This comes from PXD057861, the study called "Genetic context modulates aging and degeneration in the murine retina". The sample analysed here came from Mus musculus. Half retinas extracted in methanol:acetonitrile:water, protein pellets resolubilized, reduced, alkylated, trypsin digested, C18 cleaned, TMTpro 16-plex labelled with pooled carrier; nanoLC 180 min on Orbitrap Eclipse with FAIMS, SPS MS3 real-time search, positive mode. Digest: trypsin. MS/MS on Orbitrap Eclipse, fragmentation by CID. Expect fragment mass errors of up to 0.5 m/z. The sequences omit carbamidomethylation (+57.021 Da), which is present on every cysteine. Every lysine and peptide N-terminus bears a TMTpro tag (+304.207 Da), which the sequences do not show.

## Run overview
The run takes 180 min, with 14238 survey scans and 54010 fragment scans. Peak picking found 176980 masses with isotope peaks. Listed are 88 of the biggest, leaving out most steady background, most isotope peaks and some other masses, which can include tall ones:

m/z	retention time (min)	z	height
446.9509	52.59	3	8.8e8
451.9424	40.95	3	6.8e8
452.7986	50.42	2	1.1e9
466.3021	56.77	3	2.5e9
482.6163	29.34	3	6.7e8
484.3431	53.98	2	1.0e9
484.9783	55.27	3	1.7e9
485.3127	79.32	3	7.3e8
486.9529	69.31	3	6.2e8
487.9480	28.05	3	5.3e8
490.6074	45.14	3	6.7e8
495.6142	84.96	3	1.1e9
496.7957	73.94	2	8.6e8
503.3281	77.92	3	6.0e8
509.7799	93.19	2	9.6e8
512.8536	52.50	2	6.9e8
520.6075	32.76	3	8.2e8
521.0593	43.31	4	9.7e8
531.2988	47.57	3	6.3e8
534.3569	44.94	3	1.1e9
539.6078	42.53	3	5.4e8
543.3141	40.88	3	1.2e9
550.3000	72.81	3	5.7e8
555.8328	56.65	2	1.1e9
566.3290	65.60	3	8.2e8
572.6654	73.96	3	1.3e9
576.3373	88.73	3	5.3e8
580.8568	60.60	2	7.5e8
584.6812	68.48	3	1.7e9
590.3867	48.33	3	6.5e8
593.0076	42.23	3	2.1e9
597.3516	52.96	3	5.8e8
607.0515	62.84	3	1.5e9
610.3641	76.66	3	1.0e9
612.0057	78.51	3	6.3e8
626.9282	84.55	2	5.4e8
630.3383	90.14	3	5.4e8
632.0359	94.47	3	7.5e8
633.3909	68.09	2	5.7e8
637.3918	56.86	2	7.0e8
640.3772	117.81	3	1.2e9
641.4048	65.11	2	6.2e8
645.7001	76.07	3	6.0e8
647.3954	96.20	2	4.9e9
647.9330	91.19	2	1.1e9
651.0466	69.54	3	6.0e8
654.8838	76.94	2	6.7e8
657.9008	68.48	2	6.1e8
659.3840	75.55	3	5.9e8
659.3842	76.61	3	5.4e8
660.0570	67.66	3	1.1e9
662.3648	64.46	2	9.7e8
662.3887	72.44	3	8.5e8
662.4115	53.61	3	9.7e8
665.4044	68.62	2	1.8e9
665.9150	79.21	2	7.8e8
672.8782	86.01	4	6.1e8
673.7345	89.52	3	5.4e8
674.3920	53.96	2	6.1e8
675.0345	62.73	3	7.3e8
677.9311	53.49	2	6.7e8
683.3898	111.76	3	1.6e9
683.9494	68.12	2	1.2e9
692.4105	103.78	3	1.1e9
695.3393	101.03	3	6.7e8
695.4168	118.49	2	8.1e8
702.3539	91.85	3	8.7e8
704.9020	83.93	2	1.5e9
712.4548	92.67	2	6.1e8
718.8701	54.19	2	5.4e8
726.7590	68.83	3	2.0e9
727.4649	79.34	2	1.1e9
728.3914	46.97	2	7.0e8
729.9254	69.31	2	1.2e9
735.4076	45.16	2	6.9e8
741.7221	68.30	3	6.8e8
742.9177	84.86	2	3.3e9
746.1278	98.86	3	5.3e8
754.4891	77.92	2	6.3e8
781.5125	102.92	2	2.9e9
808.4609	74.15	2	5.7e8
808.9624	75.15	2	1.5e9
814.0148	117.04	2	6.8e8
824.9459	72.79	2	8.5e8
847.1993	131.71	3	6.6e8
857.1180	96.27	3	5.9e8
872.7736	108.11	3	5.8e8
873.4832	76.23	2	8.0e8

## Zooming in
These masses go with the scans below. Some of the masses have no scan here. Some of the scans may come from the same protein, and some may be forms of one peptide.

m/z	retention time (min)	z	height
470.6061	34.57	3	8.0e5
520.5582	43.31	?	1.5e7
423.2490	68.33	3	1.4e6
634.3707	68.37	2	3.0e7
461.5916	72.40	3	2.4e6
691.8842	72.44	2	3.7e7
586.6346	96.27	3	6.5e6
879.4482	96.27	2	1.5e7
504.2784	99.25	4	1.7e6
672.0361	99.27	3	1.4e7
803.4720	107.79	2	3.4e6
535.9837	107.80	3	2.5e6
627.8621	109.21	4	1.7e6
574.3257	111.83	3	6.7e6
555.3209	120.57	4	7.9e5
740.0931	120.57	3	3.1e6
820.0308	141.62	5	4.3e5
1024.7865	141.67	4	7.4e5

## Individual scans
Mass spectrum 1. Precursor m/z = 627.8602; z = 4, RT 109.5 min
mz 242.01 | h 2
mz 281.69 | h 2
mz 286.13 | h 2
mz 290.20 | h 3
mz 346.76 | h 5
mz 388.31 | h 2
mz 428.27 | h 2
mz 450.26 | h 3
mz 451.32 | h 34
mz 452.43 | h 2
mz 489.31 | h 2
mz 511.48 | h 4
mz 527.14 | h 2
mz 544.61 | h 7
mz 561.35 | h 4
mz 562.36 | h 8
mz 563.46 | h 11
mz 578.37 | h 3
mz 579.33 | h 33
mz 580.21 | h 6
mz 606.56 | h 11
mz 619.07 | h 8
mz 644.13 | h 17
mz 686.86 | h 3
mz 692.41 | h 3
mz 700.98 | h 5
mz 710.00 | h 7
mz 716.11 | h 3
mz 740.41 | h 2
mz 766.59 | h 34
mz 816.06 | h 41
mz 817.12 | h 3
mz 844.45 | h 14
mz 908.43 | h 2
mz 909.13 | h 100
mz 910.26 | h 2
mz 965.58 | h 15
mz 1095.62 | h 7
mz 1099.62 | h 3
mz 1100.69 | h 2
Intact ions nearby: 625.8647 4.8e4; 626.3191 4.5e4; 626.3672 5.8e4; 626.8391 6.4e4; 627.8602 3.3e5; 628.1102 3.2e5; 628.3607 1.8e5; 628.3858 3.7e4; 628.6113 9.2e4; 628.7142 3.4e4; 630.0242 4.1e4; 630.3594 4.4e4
Sequence: LLCEHQFSVIVGELQK (high, 99%)
Peak identities:
mz 242.01 | h 2 | annotation n/a
mz 281.69 | h 2 | annotation n/a
mz 286.13 | h 2 | annotation n/a
mz 290.20 | h 3 | annotation y2²⁺
mz 346.76 | h 5 | annotation n/a
mz 388.31 | h 2 | annotation n/a
mz 428.27 | h 2 | annotation n/a
mz 450.26 | h 3 | annotation n/a
mz 451.32 | h 34 | annotation y1
mz 452.43 | h 2 | annotation y1 M+1
mz 489.31 | h 2 | annotation n/a
mz 511.48 | h 4 | annotation n/a
mz 527.14 | h 2 | annotation n/a
mz 544.61 | h 7 | annotation n/a
mz 561.35 | h 4 | annotation y2-H2O
mz 562.36 | h 8 | annotation y2-NH3
mz 563.46 | h 11 | annotation n/a
mz 578.37 | h 3 | annotation n/a
mz 579.33 | h 33 | annotation y2
mz 580.21 | h 6 | annotation y2 M+1
mz 606.56 | h 11 | annotation y13³⁺ or b13³⁺
mz 619.07 | h 8 | annotation n/a
mz 644.13 | h 17 | annotation n/a
mz 686.86 | h 3 | annotation n/a
mz 692.41 | h 3 | annotation y3
mz 700.98 | h 5 | annotation b9-H2O²⁺
mz 710.00 | h 7 | annotation b9²⁺
mz 716.11 | h 3 | annotation n/a
mz 740.41 | h 2 | annotation n/a
mz 766.59 | h 34 | annotation b10²⁺
mz 816.06 | h 41 | annotation b11²⁺
mz 817.12 | h 3 | annotation n/a
mz 844.45 | h 14 | annotation b12²⁺
mz 908.43 | h 2 | annotation n/a
mz 909.13 | h 100 | annotation b13²⁺
mz 910.26 | h 2 | annotation n/a
mz 965.58 | h 15 | annotation b14²⁺
mz 1095.62 | h 7 | annotation n/a
mz 1099.62 | h 3 | annotation n/a
mz 1100.69 | h 2 | annotation n/a

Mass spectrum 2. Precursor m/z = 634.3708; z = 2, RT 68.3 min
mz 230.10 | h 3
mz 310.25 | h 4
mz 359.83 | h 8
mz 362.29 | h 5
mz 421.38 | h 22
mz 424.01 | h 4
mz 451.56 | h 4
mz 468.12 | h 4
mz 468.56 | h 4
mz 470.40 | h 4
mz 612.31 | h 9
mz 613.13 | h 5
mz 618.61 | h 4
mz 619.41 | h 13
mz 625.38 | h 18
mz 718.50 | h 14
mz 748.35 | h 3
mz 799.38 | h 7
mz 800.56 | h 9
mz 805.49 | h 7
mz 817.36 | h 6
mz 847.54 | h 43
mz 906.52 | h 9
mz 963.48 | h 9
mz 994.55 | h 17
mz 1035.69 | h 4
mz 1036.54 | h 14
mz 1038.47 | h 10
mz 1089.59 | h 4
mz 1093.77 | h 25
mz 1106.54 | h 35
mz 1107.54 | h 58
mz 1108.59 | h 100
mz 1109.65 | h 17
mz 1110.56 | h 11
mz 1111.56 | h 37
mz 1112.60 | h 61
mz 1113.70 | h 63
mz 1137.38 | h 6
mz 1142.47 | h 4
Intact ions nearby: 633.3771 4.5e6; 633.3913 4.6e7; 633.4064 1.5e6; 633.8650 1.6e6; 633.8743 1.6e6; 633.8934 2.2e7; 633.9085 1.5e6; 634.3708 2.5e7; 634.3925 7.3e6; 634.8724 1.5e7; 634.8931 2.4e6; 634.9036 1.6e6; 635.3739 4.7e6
Sequence: GTGVVEFVR (high, 99%)
Peak identities:
mz 230.10 | h 3 | annotation n/a
mz 310.25 | h 4 | annotation n/a
mz 359.83 | h 8 | annotation n/a
mz 362.29 | h 5 | annotation b1
mz 421.38 | h 22 | annotation y3
mz 424.01 | h 4 | annotation n/a
mz 451.56 | h 4 | annotation n/a
mz 468.12 | h 4 | annotation n/a
mz 468.56 | h 4 | annotation n/a
mz 470.40 | h 4 | annotation n/a
mz 612.31 | h 9 | annotation n/a
mz 613.13 | h 5 | annotation n/a
mz 618.61 | h 4 | annotation n/a
mz 619.41 | h 13 | annotation b4
mz 625.38 | h 18 | annotation p-H2O²⁺
mz 718.50 | h 14 | annotation b5
mz 748.35 | h 3 | annotation y6
mz 799.38 | h 7 | annotation n/a
mz 800.56 | h 9 | annotation n/a
mz 805.49 | h 7 | annotation y7
mz 817.36 | h 6 | annotation n/a
mz 847.54 | h 43 | annotation b6
mz 906.52 | h 9 | annotation y8
mz 963.48 | h 9 | annotation n/a
mz 994.55 | h 17 | annotation b7
mz 1035.69 | h 4 | annotation n/a
mz 1036.54 | h 14 | annotation n/a
mz 1038.47 | h 10 | annotation n/a
mz 1089.59 | h 4 | annotation n/a
mz 1093.77 | h 25 | annotation b8
mz 1106.54 | h 35 | annotation n/a
mz 1107.54 | h 58 | annotation n/a
mz 1108.59 | h 100 | annotation n/a
mz 1109.65 | h 17 | annotation n/a
mz 1110.56 | h 11 | annotation n/a
mz 1111.56 | h 37 | annotation n/a
mz 1112.60 | h 61 | annotation n/a
mz 1113.70 | h 63 | annotation n/a
mz 1137.38 | h 6 | annotation n/a
mz 1142.47 | h 4 | annotation n/a

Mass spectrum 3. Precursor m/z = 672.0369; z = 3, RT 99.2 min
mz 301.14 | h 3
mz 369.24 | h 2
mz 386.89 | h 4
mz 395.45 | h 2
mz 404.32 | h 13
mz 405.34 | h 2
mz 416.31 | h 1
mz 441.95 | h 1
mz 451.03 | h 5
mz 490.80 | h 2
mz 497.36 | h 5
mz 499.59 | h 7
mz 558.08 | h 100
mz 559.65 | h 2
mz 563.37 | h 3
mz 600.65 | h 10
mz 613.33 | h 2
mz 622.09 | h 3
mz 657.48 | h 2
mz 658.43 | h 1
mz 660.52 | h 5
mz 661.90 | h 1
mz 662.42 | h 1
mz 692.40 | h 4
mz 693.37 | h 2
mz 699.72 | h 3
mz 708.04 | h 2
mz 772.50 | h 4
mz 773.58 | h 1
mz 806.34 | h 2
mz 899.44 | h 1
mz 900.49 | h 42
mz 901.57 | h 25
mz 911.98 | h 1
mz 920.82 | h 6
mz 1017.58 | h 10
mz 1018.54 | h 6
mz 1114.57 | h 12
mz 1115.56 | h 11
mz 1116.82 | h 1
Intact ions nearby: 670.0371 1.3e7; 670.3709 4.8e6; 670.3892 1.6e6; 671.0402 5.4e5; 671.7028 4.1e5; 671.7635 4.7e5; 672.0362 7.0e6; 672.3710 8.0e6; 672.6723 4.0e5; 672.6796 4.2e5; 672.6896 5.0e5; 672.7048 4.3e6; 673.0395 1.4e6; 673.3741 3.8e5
Sequence: VPVGDQPPDIEFQIR (high, 99%)
Peak identities:
mz 301.14 | h 3 | annotation n/a
mz 369.24 | h 2 | annotation n/a
mz 386.89 | h 4 | annotation n/a
mz 395.45 | h 2 | annotation n/a
mz 404.32 | h 13 | annotation b1
mz 405.34 | h 2 | annotation b1 M+1
mz 416.31 | h 1 | annotation y3
mz 441.95 | h 1 | annotation n/a
mz 451.03 | h 5 | annotation n/a
mz 490.80 | h 2 | annotation n/a
mz 497.36 | h 5 | annotation n/a
mz 499.59 | h 7 | annotation b7²⁺
mz 558.08 | h 100 | annotation y9²⁺
mz 559.65 | h 2 | annotation n/a
mz 563.37 | h 3 | annotation y4
mz 600.65 | h 10 | annotation n/a
mz 613.33 | h 2 | annotation n/a
mz 622.09 | h 3 | annotation y10²⁺
mz 657.48 | h 2 | annotation b4
mz 658.43 | h 1 | annotation b4 M+1
mz 660.52 | h 5 | annotation n/a
mz 661.90 | h 1 | annotation n/a
mz 662.42 | h 1 | annotation n/a
mz 692.40 | h 4 | annotation y5
mz 693.37 | h 2 | annotation y5 M+1
mz 699.72 | h 3 | annotation n/a
mz 708.04 | h 2 | annotation n/a
mz 772.50 | h 4 | annotation b5
mz 773.58 | h 1 | annotation b5 M+1
mz 806.34 | h 2 | annotation n/a
mz 899.44 | h 1 | annotation n/a
mz 900.49 | h 42 | annotation b6
mz 901.57 | h 25 | annotation b6 M+1
mz 911.98 | h 1 | annotation n/a
mz 920.82 | h 6 | annotation b14²⁺
mz 1017.58 | h 10 | annotation y8
mz 1018.54 | h 6 | annotation y8 M+1
mz 1114.57 | h 12 | annotation y9
mz 1115.56 | h 11 | annotation n/a
mz 1116.82 | h 1 | annotation n/a

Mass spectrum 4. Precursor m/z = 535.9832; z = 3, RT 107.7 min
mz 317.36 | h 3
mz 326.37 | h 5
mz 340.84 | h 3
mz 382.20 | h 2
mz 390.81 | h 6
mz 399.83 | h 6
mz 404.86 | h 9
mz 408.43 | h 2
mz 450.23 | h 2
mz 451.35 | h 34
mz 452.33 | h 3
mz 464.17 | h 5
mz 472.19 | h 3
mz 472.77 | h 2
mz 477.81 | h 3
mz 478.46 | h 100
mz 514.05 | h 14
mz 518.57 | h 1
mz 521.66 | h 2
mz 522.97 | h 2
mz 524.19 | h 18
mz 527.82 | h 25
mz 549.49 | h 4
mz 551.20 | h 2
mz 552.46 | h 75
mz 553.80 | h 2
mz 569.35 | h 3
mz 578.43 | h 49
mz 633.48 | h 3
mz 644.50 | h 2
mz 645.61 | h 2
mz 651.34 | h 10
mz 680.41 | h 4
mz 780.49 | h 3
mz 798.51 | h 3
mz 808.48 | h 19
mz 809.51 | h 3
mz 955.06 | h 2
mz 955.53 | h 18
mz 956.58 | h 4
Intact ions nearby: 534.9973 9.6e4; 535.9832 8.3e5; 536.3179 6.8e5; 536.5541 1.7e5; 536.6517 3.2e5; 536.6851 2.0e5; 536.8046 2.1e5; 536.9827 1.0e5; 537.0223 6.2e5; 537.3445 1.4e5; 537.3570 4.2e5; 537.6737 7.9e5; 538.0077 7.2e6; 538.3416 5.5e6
Sequence: MLMQFVTK (high, 99%)
Peak identities:
mz 317.36 | h 3 | annotation n/a
mz 326.37 | h 5 | annotation y3²⁺
mz 340.84 | h 3 | annotation n/a
mz 382.20 | h 2 | annotation n/a
mz 390.81 | h 6 | annotation y4-H2O²⁺
mz 399.83 | h 6 | annotation y4²⁺
mz 404.86 | h 9 | annotation b4²⁺
mz 408.43 | h 2 | annotation n/a
mz 450.23 | h 2 | annotation n/a
mz 451.35 | h 34 | annotation y1
mz 452.33 | h 3 | annotation y1 M+1
mz 464.17 | h 5 | annotation n/a
mz 472.19 | h 3 | annotation n/a
mz 472.77 | h 2 | annotation n/a
mz 477.81 | h 3 | annotation n/a
mz 478.46 | h 100 | annotation b5²⁺
mz 514.05 | h 14 | annotation n/a
mz 518.57 | h 1 | annotation n/a
mz 521.66 | h 2 | annotation n/a
mz 522.97 | h 2 | annotation n/a
mz 524.19 | h 18 | annotation n/a
mz 527.82 | h 25 | annotation b6²⁺
mz 549.49 | h 4 | annotation b2
mz 551.20 | h 2 | annotation n/a
mz 552.46 | h 75 | annotation y2
mz 553.80 | h 2 | annotation n/a
mz 569.35 | h 3 | annotation b7-H2O²⁺
mz 578.43 | h 49 | annotation b7²⁺
mz 633.48 | h 3 | annotation y3-H2O
mz 644.50 | h 2 | annotation n/a
mz 645.61 | h 2 | annotation n/a
mz 651.34 | h 10 | annotation y3
mz 680.41 | h 4 | annotation b3
mz 780.49 | h 3 | annotation n/a
mz 798.51 | h 3 | annotation y4
mz 808.48 | h 19 | annotation b4
mz 809.51 | h 3 | annotation b4 M+1
mz 955.06 | h 2 | annotation n/a
mz 955.53 | h 18 | annotation b5
mz 956.58 | h 4 | annotation b5 M+1

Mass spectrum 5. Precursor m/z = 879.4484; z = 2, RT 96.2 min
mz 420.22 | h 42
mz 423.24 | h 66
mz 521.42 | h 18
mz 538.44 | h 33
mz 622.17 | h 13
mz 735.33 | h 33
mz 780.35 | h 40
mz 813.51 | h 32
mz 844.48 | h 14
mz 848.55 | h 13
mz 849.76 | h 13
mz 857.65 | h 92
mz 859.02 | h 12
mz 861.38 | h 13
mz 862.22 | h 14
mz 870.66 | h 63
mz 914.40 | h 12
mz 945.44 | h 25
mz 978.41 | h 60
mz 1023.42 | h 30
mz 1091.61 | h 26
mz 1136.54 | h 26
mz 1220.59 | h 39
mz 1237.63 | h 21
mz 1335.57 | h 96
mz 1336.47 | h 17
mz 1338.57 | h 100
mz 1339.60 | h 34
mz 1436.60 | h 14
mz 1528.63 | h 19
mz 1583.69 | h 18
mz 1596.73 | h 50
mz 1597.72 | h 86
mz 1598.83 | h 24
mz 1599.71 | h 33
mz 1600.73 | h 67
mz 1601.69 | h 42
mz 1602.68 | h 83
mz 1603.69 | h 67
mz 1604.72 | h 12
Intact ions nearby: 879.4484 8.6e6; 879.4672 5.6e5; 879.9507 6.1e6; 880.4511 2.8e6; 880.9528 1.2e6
Sequence: DTTINEIEDTFR (high, 99%)
Peak identities:
mz 420.22 | h 42 | annotation b1
mz 423.24 | h 66 | annotation y3
mz 521.42 | h 18 | annotation b2
mz 538.44 | h 33 | annotation n/a
mz 622.17 | h 13 | annotation b3
mz 735.33 | h 33 | annotation b4
mz 780.35 | h 40 | annotation y6
mz 813.51 | h 32 | annotation n/a
mz 844.48 | h 14 | annotation n/a
mz 848.55 | h 13 | annotation n/a
mz 849.76 | h 13 | annotation n/a
mz 857.65 | h 92 | annotation n/a
mz 859.02 | h 12 | annotation n/a
mz 861.38 | h 13 | annotation n/a
mz 862.22 | h 14 | annotation n/a
mz 870.66 | h 63 | annotation p-H2O²⁺
mz 914.40 | h 12 | annotation n/a
mz 945.44 | h 25 | annotation n/a
mz 978.41 | h 60 | annotation b6
mz 1023.42 | h 30 | annotation y8
mz 1091.61 | h 26 | annotation b7
mz 1136.54 | h 26 | annotation y9
mz 1220.59 | h 39 | annotation b8
mz 1237.63 | h 21 | annotation y10
mz 1335.57 | h 96 | annotation b9
mz 1336.47 | h 17 | annotation b9 M+1
mz 1338.57 | h 100 | annotation y11
mz 1339.60 | h 34 | annotation y11 M+1
mz 1436.60 | h 14 | annotation b10
mz 1528.63 | h 19 | annotation n/a
mz 1583.69 | h 18 | annotation b11
mz 1596.73 | h 50 | annotation n/a
mz 1597.72 | h 86 | annotation n/a
mz 1598.83 | h 24 | annotation n/a
mz 1599.71 | h 33 | annotation n/a
mz 1600.73 | h 67 | annotation n/a
mz 1601.69 | h 42 | annotation n/a
mz 1602.68 | h 83 | annotation n/a
mz 1603.69 | h 67 | annotation n/a
mz 1604.72 | h 12 | annotation n/a

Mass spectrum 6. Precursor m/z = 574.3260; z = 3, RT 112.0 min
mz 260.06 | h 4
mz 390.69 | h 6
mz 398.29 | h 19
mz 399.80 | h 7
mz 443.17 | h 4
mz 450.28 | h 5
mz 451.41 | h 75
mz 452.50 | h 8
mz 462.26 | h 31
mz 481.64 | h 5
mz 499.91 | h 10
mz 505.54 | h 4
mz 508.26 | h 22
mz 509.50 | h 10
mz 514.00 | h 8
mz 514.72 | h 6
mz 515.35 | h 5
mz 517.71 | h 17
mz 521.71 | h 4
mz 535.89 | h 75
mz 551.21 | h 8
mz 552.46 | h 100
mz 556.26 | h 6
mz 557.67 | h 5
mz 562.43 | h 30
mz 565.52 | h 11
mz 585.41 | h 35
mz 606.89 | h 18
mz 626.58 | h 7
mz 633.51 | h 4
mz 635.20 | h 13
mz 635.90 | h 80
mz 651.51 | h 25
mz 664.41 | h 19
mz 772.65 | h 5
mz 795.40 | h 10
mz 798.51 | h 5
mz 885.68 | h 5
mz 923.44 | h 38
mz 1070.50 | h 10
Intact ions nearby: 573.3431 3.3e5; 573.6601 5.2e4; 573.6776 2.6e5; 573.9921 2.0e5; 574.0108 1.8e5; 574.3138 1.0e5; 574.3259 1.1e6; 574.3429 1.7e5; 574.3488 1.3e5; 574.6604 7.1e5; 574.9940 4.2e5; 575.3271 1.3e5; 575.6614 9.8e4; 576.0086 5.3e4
Compared with scan 4, the neutral mass is about 115.03 Da heavier. The peaks in common include that scan's y1, y2, y4 and y4²⁺. Moved by the same mass, divided by the ion's charge: scan 4's b2 to 664.41 (b3 here), b3 to 795.40 (b4 here), b4 to 923.44 (b5 here), b4²⁺ to 462.26 (b5²⁺ here), b5 to 1070.50 (b6 here).
Sequence: DMLMQFVTK (high, 99%)
Peak identities:
mz 260.06 | h 4 | annotation n/a
mz 390.69 | h 6 | annotation n/a
mz 398.29 | h 19 | annotation b4²⁺
mz 399.80 | h 7 | annotation y4²⁺
mz 443.17 | h 4 | annotation n/a
mz 450.28 | h 5 | annotation n/a
mz 451.41 | h 75 | annotation y1
mz 452.50 | h 8 | annotation y1 M+1
mz 462.26 | h 31 | annotation b5²⁺
mz 481.64 | h 5 | annotation n/a
mz 499.91 | h 10 | annotation n/a
mz 505.54 | h 4 | annotation n/a
mz 508.26 | h 22 | annotation n/a
mz 509.50 | h 10 | annotation n/a
mz 514.00 | h 8 | annotation n/a
mz 514.72 | h 6 | annotation n/a
mz 515.35 | h 5 | annotation n/a
mz 517.71 | h 17 | annotation n/a
mz 521.71 | h 4 | annotation n/a
mz 535.89 | h 75 | annotation b6²⁺
mz 551.21 | h 8 | annotation b2
mz 552.46 | h 100 | annotation y2
mz 556.26 | h 6 | annotation n/a
mz 557.67 | h 5 | annotation n/a
mz 562.43 | h 30 | annotation n/a
mz 565.52 | h 11 | annotation n/a
mz 585.41 | h 35 | annotation b7²⁺
mz 606.89 | h 18 | annotation n/a
mz 626.58 | h 7 | annotation n/a
mz 633.51 | h 4 | annotation y3-H2O
mz 635.20 | h 13 | annotation n/a
mz 635.90 | h 80 | annotation b8²⁺
mz 651.51 | h 25 | annotation y3 or y8²⁺
mz 664.41 | h 19 | annotation b3
mz 772.65 | h 5 | annotation n/a
mz 795.40 | h 10 | annotation b4
mz 798.51 | h 5 | annotation y4
mz 885.68 | h 5 | annotation n/a
mz 923.44 | h 38 | annotation b5
mz 1070.50 | h 10 | annotation b6

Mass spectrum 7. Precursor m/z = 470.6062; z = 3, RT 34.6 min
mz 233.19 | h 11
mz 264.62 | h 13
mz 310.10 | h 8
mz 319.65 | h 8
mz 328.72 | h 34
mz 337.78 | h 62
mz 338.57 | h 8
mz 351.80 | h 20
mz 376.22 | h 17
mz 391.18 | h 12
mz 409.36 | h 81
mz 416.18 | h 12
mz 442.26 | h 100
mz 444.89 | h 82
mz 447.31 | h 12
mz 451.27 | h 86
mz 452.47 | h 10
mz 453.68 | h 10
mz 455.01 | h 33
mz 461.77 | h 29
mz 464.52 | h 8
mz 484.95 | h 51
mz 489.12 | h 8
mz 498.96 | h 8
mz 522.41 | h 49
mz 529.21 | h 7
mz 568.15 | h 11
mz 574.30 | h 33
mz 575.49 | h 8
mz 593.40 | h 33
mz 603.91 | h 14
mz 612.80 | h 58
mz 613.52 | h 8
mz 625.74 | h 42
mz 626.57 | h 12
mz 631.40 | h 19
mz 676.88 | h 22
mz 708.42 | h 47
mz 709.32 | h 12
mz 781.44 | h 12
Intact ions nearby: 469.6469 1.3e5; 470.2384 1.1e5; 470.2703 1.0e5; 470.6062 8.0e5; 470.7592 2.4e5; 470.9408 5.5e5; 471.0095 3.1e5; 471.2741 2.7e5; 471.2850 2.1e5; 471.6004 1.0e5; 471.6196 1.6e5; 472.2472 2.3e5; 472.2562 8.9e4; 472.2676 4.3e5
Sequence: HPYDAAK (high, 99%)
Peak identities:
mz 233.19 | h 11 | annotation n/a
mz 264.62 | h 13 | annotation n/a
mz 310.10 | h 8 | annotation n/a
mz 319.65 | h 8 | annotation n/a
mz 328.72 | h 34 | annotation n/a
mz 337.78 | h 62 | annotation n/a
mz 338.57 | h 8 | annotation n/a
mz 351.80 | h 20 | annotation b3²⁺
mz 376.22 | h 17 | annotation n/a
mz 391.18 | h 12 | annotation n/a
mz 409.36 | h 81 | annotation b4²⁺
mz 416.18 | h 12 | annotation n/a
mz 442.26 | h 100 | annotation b1
mz 444.89 | h 82 | annotation b5²⁺
mz 447.31 | h 12 | annotation n/a
mz 451.27 | h 86 | annotation y1
mz 452.47 | h 10 | annotation n/a
mz 453.68 | h 10 | annotation n/a
mz 455.01 | h 33 | annotation n/a
mz 461.77 | h 29 | annotation n/a
mz 464.52 | h 8 | annotation n/a
mz 484.95 | h 51 | annotation y6²⁺
mz 489.12 | h 8 | annotation n/a
mz 498.96 | h 8 | annotation n/a
mz 522.41 | h 49 | annotation y2
mz 529.21 | h 7 | annotation n/a
mz 568.15 | h 11 | annotation n/a
mz 574.30 | h 33 | annotation n/a
mz 575.49 | h 8 | annotation n/a
mz 593.40 | h 33 | annotation y3
mz 603.91 | h 14 | annotation n/a
mz 612.80 | h 58 | annotation n/a
mz 613.52 | h 8 | annotation n/a
mz 625.74 | h 42 | annotation n/a
mz 626.57 | h 12 | annotation n/a
mz 631.40 | h 19 | annotation n/a
mz 676.88 | h 22 | annotation n/a
mz 708.42 | h 47 | annotation y4
mz 709.32 | h 12 | annotation y4 M+1
mz 781.44 | h 12 | annotation n/a

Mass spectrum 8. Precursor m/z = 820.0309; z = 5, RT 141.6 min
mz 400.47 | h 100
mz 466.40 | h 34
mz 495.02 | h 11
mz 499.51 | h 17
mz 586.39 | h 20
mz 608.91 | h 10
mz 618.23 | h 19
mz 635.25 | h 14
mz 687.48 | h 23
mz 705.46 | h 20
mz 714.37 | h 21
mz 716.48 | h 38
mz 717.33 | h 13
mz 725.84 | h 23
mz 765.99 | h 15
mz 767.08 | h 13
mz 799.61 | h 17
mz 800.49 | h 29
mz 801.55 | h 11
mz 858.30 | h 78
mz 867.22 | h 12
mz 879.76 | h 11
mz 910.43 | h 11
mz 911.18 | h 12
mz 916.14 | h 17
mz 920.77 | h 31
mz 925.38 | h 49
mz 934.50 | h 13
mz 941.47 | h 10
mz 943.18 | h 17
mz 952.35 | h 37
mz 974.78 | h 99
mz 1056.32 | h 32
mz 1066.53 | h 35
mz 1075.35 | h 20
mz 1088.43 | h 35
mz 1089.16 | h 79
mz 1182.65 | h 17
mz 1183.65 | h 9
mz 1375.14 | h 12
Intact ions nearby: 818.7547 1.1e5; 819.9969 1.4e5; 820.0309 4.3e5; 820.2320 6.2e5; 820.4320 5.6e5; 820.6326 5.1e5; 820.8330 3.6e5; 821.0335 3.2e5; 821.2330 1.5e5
Sequence: EALSIIGDINTTTVSTPMPPPVDDSWLQVQSVPAGR (fairly high, 90%)
Peak identities:
mz 400.47 | h 100 | annotation y4
mz 466.40 | h 34 | annotation b6²⁺
mz 495.02 | h 11 | annotation b7²⁺
mz 499.51 | h 17 | annotation y5
mz 586.39 | h 20 | annotation y6
mz 608.91 | h 10 | annotation n/a
mz 618.23 | h 19 | annotation b3
mz 635.25 | h 14 | annotation n/a
mz 687.48 | h 23 | annotation b4-H2O
mz 705.46 | h 20 | annotation b4
mz 714.37 | h 21 | annotation y7
mz 716.48 | h 38 | annotation b11²⁺
mz 717.33 | h 13 | annotation n/a
mz 725.84 | h 23 | annotation n/a
mz 765.99 | h 15 | annotation n/a
mz 767.08 | h 13 | annotation n/a
mz 799.61 | h 17 | annotation n/a
mz 800.49 | h 29 | annotation b5-H2O
mz 801.55 | h 11 | annotation b5-H2O M+1
mz 858.30 | h 78 | annotation n/a
mz 867.22 | h 12 | annotation b14²⁺
mz 879.76 | h 11 | annotation n/a
mz 910.43 | h 11 | annotation n/a
mz 911.18 | h 12 | annotation n/a
mz 916.14 | h 17 | annotation n/a
mz 920.77 | h 31 | annotation n/a
mz 925.38 | h 49 | annotation n/a
mz 934.50 | h 13 | annotation n/a
mz 941.47 | h 10 | annotation y9
mz 943.18 | h 17 | annotation n/a
mz 952.35 | h 37 | annotation n/a
mz 974.78 | h 99 | annotation y18²⁺
mz 1056.32 | h 32 | annotation n/a
mz 1066.53 | h 35 | annotation n/a
mz 1075.35 | h 20 | annotation b18²⁺
mz 1088.43 | h 35 | annotation y20²⁺
mz 1089.16 | h 79 | annotation n/a
mz 1182.65 | h 17 | annotation y22²⁺
mz 1183.65 | h 9 | annotation n/a
mz 1375.14 | h 12 | annotation n/a

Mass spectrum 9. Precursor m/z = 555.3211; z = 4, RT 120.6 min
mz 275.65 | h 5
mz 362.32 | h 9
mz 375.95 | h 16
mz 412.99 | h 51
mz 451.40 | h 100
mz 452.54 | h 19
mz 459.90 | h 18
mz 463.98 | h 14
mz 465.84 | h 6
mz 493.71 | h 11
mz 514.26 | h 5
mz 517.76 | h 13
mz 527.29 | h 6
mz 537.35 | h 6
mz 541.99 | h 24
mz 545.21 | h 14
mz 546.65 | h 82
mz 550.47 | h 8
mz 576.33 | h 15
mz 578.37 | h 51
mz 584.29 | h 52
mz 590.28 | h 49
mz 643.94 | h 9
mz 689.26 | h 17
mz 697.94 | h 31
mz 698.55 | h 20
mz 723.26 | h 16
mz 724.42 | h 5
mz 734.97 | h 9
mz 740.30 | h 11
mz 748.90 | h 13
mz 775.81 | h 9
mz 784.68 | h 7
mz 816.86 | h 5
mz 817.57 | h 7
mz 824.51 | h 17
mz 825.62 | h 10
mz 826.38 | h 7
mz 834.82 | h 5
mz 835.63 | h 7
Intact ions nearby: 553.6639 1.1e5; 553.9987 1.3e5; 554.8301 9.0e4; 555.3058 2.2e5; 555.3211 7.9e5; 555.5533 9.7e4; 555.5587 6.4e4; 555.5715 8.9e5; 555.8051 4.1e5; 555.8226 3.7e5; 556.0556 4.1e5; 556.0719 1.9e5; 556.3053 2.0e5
Sequence: TGLFTPDLAFEATVK (fairly high, 90%)
Peak identities:
mz 275.65 | h 5 | annotation y2²⁺
mz 362.32 | h 9 | annotation n/a
mz 375.95 | h 16 | annotation n/a
mz 412.99 | h 51 | annotation b5²⁺
mz 451.40 | h 100 | annotation y1
mz 452.54 | h 19 | annotation y1 M+1
mz 459.90 | h 18 | annotation n/a
mz 463.98 | h 14 | annotation n/a
mz 465.84 | h 6 | annotation n/a
mz 493.71 | h 11 | annotation n/a
mz 514.26 | h 5 | annotation n/a
mz 517.76 | h 13 | annotation n/a
mz 527.29 | h 6 | annotation n/a
mz 537.35 | h 6 | annotation n/a
mz 541.99 | h 24 | annotation n/a
mz 545.21 | h 14 | annotation n/a
mz 546.65 | h 82 | annotation n/a
mz 550.47 | h 8 | annotation y2
mz 576.33 | h 15 | annotation b3
mz 578.37 | h 51 | annotation n/a
mz 584.29 | h 52 | annotation n/a
mz 590.28 | h 49 | annotation n/a
mz 643.94 | h 9 | annotation n/a
mz 689.26 | h 17 | annotation n/a
mz 697.94 | h 31 | annotation y10²⁺
mz 698.55 | h 20 | annotation n/a
mz 723.26 | h 16 | annotation b4
mz 724.42 | h 5 | annotation b4 M+1
mz 734.97 | h 9 | annotation n/a
mz 740.30 | h 11 | annotation n/a
mz 748.90 | h 13 | annotation b11²⁺ or y11²⁺
mz 775.81 | h 9 | annotation n/a
mz 784.68 | h 7 | annotation b12²⁺
mz 816.86 | h 5 | annotation n/a
mz 817.57 | h 7 | annotation n/a
mz 824.51 | h 17 | annotation b5
mz 825.62 | h 10 | annotation b5 M+1
mz 826.38 | h 7 | annotation n/a
mz 834.82 | h 5 | annotation n/a
mz 835.63 | h 7 | annotation n/a

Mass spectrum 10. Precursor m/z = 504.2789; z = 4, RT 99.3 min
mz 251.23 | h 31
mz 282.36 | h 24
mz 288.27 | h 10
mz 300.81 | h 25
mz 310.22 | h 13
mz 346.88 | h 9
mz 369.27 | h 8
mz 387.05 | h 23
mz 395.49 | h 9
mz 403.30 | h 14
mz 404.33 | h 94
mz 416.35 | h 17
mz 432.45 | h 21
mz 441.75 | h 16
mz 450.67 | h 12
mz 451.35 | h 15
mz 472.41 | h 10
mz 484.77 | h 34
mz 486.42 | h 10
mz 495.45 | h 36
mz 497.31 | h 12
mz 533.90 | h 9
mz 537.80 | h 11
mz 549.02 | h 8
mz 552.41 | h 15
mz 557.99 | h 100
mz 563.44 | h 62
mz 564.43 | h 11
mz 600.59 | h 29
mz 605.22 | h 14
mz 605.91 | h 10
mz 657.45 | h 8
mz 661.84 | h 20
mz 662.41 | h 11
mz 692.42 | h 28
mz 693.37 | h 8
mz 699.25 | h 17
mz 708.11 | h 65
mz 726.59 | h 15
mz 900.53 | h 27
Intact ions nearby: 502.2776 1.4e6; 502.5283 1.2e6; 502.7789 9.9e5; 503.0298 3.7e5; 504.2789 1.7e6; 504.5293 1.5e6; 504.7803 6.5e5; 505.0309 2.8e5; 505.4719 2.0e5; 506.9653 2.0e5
The same neutral mass as scan 3, in a different charge state and at about the same time. Shared peaks include that scan's b1, b4, b6, y3, y4, y5 and y9²⁺.
Sequence: VPVGDQPPDIEFQIR (high, 99%)
Peak identities:
mz 251.23 | h 31 | annotation b2²⁺
mz 282.36 | h 24 | annotation y4²⁺
mz 288.27 | h 10 | annotation y2
mz 300.81 | h 25 | annotation n/a
mz 310.22 | h 13 | annotation n/a
mz 346.88 | h 9 | annotation y5²⁺
mz 369.27 | h 8 | annotation n/a
mz 387.05 | h 23 | annotation n/a
mz 395.49 | h 9 | annotation n/a
mz 403.30 | h 14 | annotation y6²⁺
mz 404.33 | h 94 | annotation b1
mz 416.35 | h 17 | annotation y3
mz 432.45 | h 21 | annotation n/a
mz 441.75 | h 16 | annotation n/a
mz 450.67 | h 12 | annotation n/a
mz 451.35 | h 15 | annotation n/a
mz 472.41 | h 10 | annotation n/a
mz 484.77 | h 34 | annotation n/a
mz 486.42 | h 10 | annotation n/a
mz 495.45 | h 36 | annotation n/a
mz 497.31 | h 12 | annotation n/a
mz 533.90 | h 9 | annotation n/a
mz 537.80 | h 11 | annotation n/a
mz 549.02 | h 8 | annotation y9-H2O²⁺
mz 552.41 | h 15 | annotation n/a
mz 557.99 | h 100 | annotation y9²⁺
mz 563.44 | h 62 | annotation y4
mz 564.43 | h 11 | annotation y4 M+1
mz 600.59 | h 29 | annotation b3
mz 605.22 | h 14 | annotation n/a
mz 605.91 | h 10 | annotation n/a
mz 657.45 | h 8 | annotation b4
mz 661.84 | h 20 | annotation b10²⁺
mz 662.41 | h 11 | annotation n/a
mz 692.42 | h 28 | annotation y5
mz 693.37 | h 8 | annotation y5 M+1
mz 699.25 | h 17 | annotation n/a
mz 708.11 | h 65 | annotation y12²⁺
mz 726.59 | h 15 | annotation b11²⁺
mz 900.53 | h 27 | annotation b6

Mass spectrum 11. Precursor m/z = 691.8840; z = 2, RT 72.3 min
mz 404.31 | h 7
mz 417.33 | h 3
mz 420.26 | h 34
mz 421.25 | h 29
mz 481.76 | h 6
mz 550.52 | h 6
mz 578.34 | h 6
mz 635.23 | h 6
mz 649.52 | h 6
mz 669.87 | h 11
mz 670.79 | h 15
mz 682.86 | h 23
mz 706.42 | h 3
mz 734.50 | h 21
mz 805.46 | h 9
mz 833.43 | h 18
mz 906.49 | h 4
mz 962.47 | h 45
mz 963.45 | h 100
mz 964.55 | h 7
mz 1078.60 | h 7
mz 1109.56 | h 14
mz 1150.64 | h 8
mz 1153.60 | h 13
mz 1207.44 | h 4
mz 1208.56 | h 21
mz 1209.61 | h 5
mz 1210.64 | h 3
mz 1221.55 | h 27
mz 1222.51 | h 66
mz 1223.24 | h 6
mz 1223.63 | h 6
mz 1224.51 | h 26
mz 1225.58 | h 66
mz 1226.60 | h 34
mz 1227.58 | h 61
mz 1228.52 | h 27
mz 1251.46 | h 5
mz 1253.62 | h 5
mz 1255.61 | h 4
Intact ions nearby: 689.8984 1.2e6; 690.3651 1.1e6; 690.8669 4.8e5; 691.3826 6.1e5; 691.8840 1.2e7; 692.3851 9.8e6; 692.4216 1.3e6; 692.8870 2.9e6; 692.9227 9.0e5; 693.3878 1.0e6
Compared with scan 2, this peptide measures about 115.03 Da heavier. Recurring here: that scan's y3, y7 and y8. Shifted by that mass: that scan's b4 to 734.50 (b5 here), b5 to 833.43 (b6 here), b6 to 962.47 (b7 here), b7 to 1109.56 (b8 here), b8 to 1208.56 (b9 here).
Sequence: DGTGVVEFVR (high, 99%)
Peak identities:
mz 404.31 | h 7 | annotation y3-NH3
mz 417.33 | h 3 | annotation n/a
mz 420.26 | h 34 | annotation b1
mz 421.25 | h 29 | annotation y3
mz 481.76 | h 6 | annotation n/a
mz 550.52 | h 6 | annotation n/a
mz 578.34 | h 6 | annotation b3
mz 635.23 | h 6 | annotation b4
mz 649.52 | h 6 | annotation n/a
mz 669.87 | h 11 | annotation n/a
mz 670.79 | h 15 | annotation n/a
mz 682.86 | h 23 | annotation p-H2O²⁺
mz 706.42 | h 3 | annotation a5
mz 734.50 | h 21 | annotation b5
mz 805.46 | h 9 | annotation y7
mz 833.43 | h 18 | annotation b6
mz 906.49 | h 4 | annotation y8
mz 962.47 | h 45 | annotation b7
mz 963.45 | h 100 | annotation y9
mz 964.55 | h 7 | annotation y9 M+1
mz 1078.60 | h 7 | annotation n/a
mz 1109.56 | h 14 | annotation b8
mz 1150.64 | h 8 | annotation n/a
mz 1153.60 | h 13 | annotation n/a
mz 1207.44 | h 4 | annotation n/a
mz 1208.56 | h 21 | annotation b9
mz 1209.61 | h 5 | annotation b9 M+1
mz 1210.64 | h 3 | annotation n/a
mz 1221.55 | h 27 | annotation n/a
mz 1222.51 | h 66 | annotation n/a
mz 1223.24 | h 6 | annotation n/a
mz 1223.63 | h 6 | annotation n/a
mz 1224.51 | h 26 | annotation n/a
mz 1225.58 | h 66 | annotation n/a
mz 1226.60 | h 34 | annotation n/a
mz 1227.58 | h 61 | annotation n/a
mz 1228.52 | h 27 | annotation n/a
mz 1251.46 | h 5 | annotation n/a
mz 1253.62 | h 5 | annotation n/a
mz 1255.61 | h 4 | annotation n/a

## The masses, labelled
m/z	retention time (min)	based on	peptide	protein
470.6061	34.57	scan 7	HPYDAAK	Atp6v1f
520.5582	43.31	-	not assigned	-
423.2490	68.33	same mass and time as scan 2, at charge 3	GTGVVEFVR	Srsf1
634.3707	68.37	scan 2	GTGVVEFVR	Srsf1
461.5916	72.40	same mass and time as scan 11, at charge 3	DGTGVVEFVR	Srsf1
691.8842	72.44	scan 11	DGTGVVEFVR	Srsf1
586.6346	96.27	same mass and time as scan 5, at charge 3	DTTINEIEDTFR	Atp6v1f
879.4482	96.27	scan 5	DTTINEIEDTFR	Atp6v1f
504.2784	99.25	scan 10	VPVGDQPPDIEFQIR	Dnm1
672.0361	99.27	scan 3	VPVGDQPPDIEFQIR	Dnm1
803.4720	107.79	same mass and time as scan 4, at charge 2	MLMQFVTK	Dnm1
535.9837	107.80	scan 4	MLMQFVTK	Dnm1
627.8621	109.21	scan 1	LLCEHQFSVIVGELQK	Nup155
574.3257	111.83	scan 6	DMLMQFVTK	Dnm1
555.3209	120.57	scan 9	TGLFTPDLAFEATVK	a variant or close relative of Dnm1
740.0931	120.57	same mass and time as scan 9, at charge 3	TGLFTPDLAFEATVK	a variant or close relative of Dnm1
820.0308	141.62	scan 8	EALSIIGDINTTTVSTPMPPPVDDSWLQVQSVPAGR	Dnm1
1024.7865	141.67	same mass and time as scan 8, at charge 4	EALSIIGDINTTTVSTPMPPPVDDSWLQVQSVPAGR	Dnm1

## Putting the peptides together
- Scans 2 and 11: 2 peptides of Serine/arginine-rich splicing factor 1 (Srsf1, Q6PDM2). These scans cover residues 155-164 of its 248 residues.
- Scans 3, 4, 6, 8, 9 and 10: 5 peptides of Dynamin-1 (Dnm1, P39053) or of its close relatives.
- Scans 5 and 7: 2 peptides of V-type proton ATPase subunit F (Atp6v1f, Q9D1K2). These scans cover residues 42-53 and 96-102 of its 119 residues.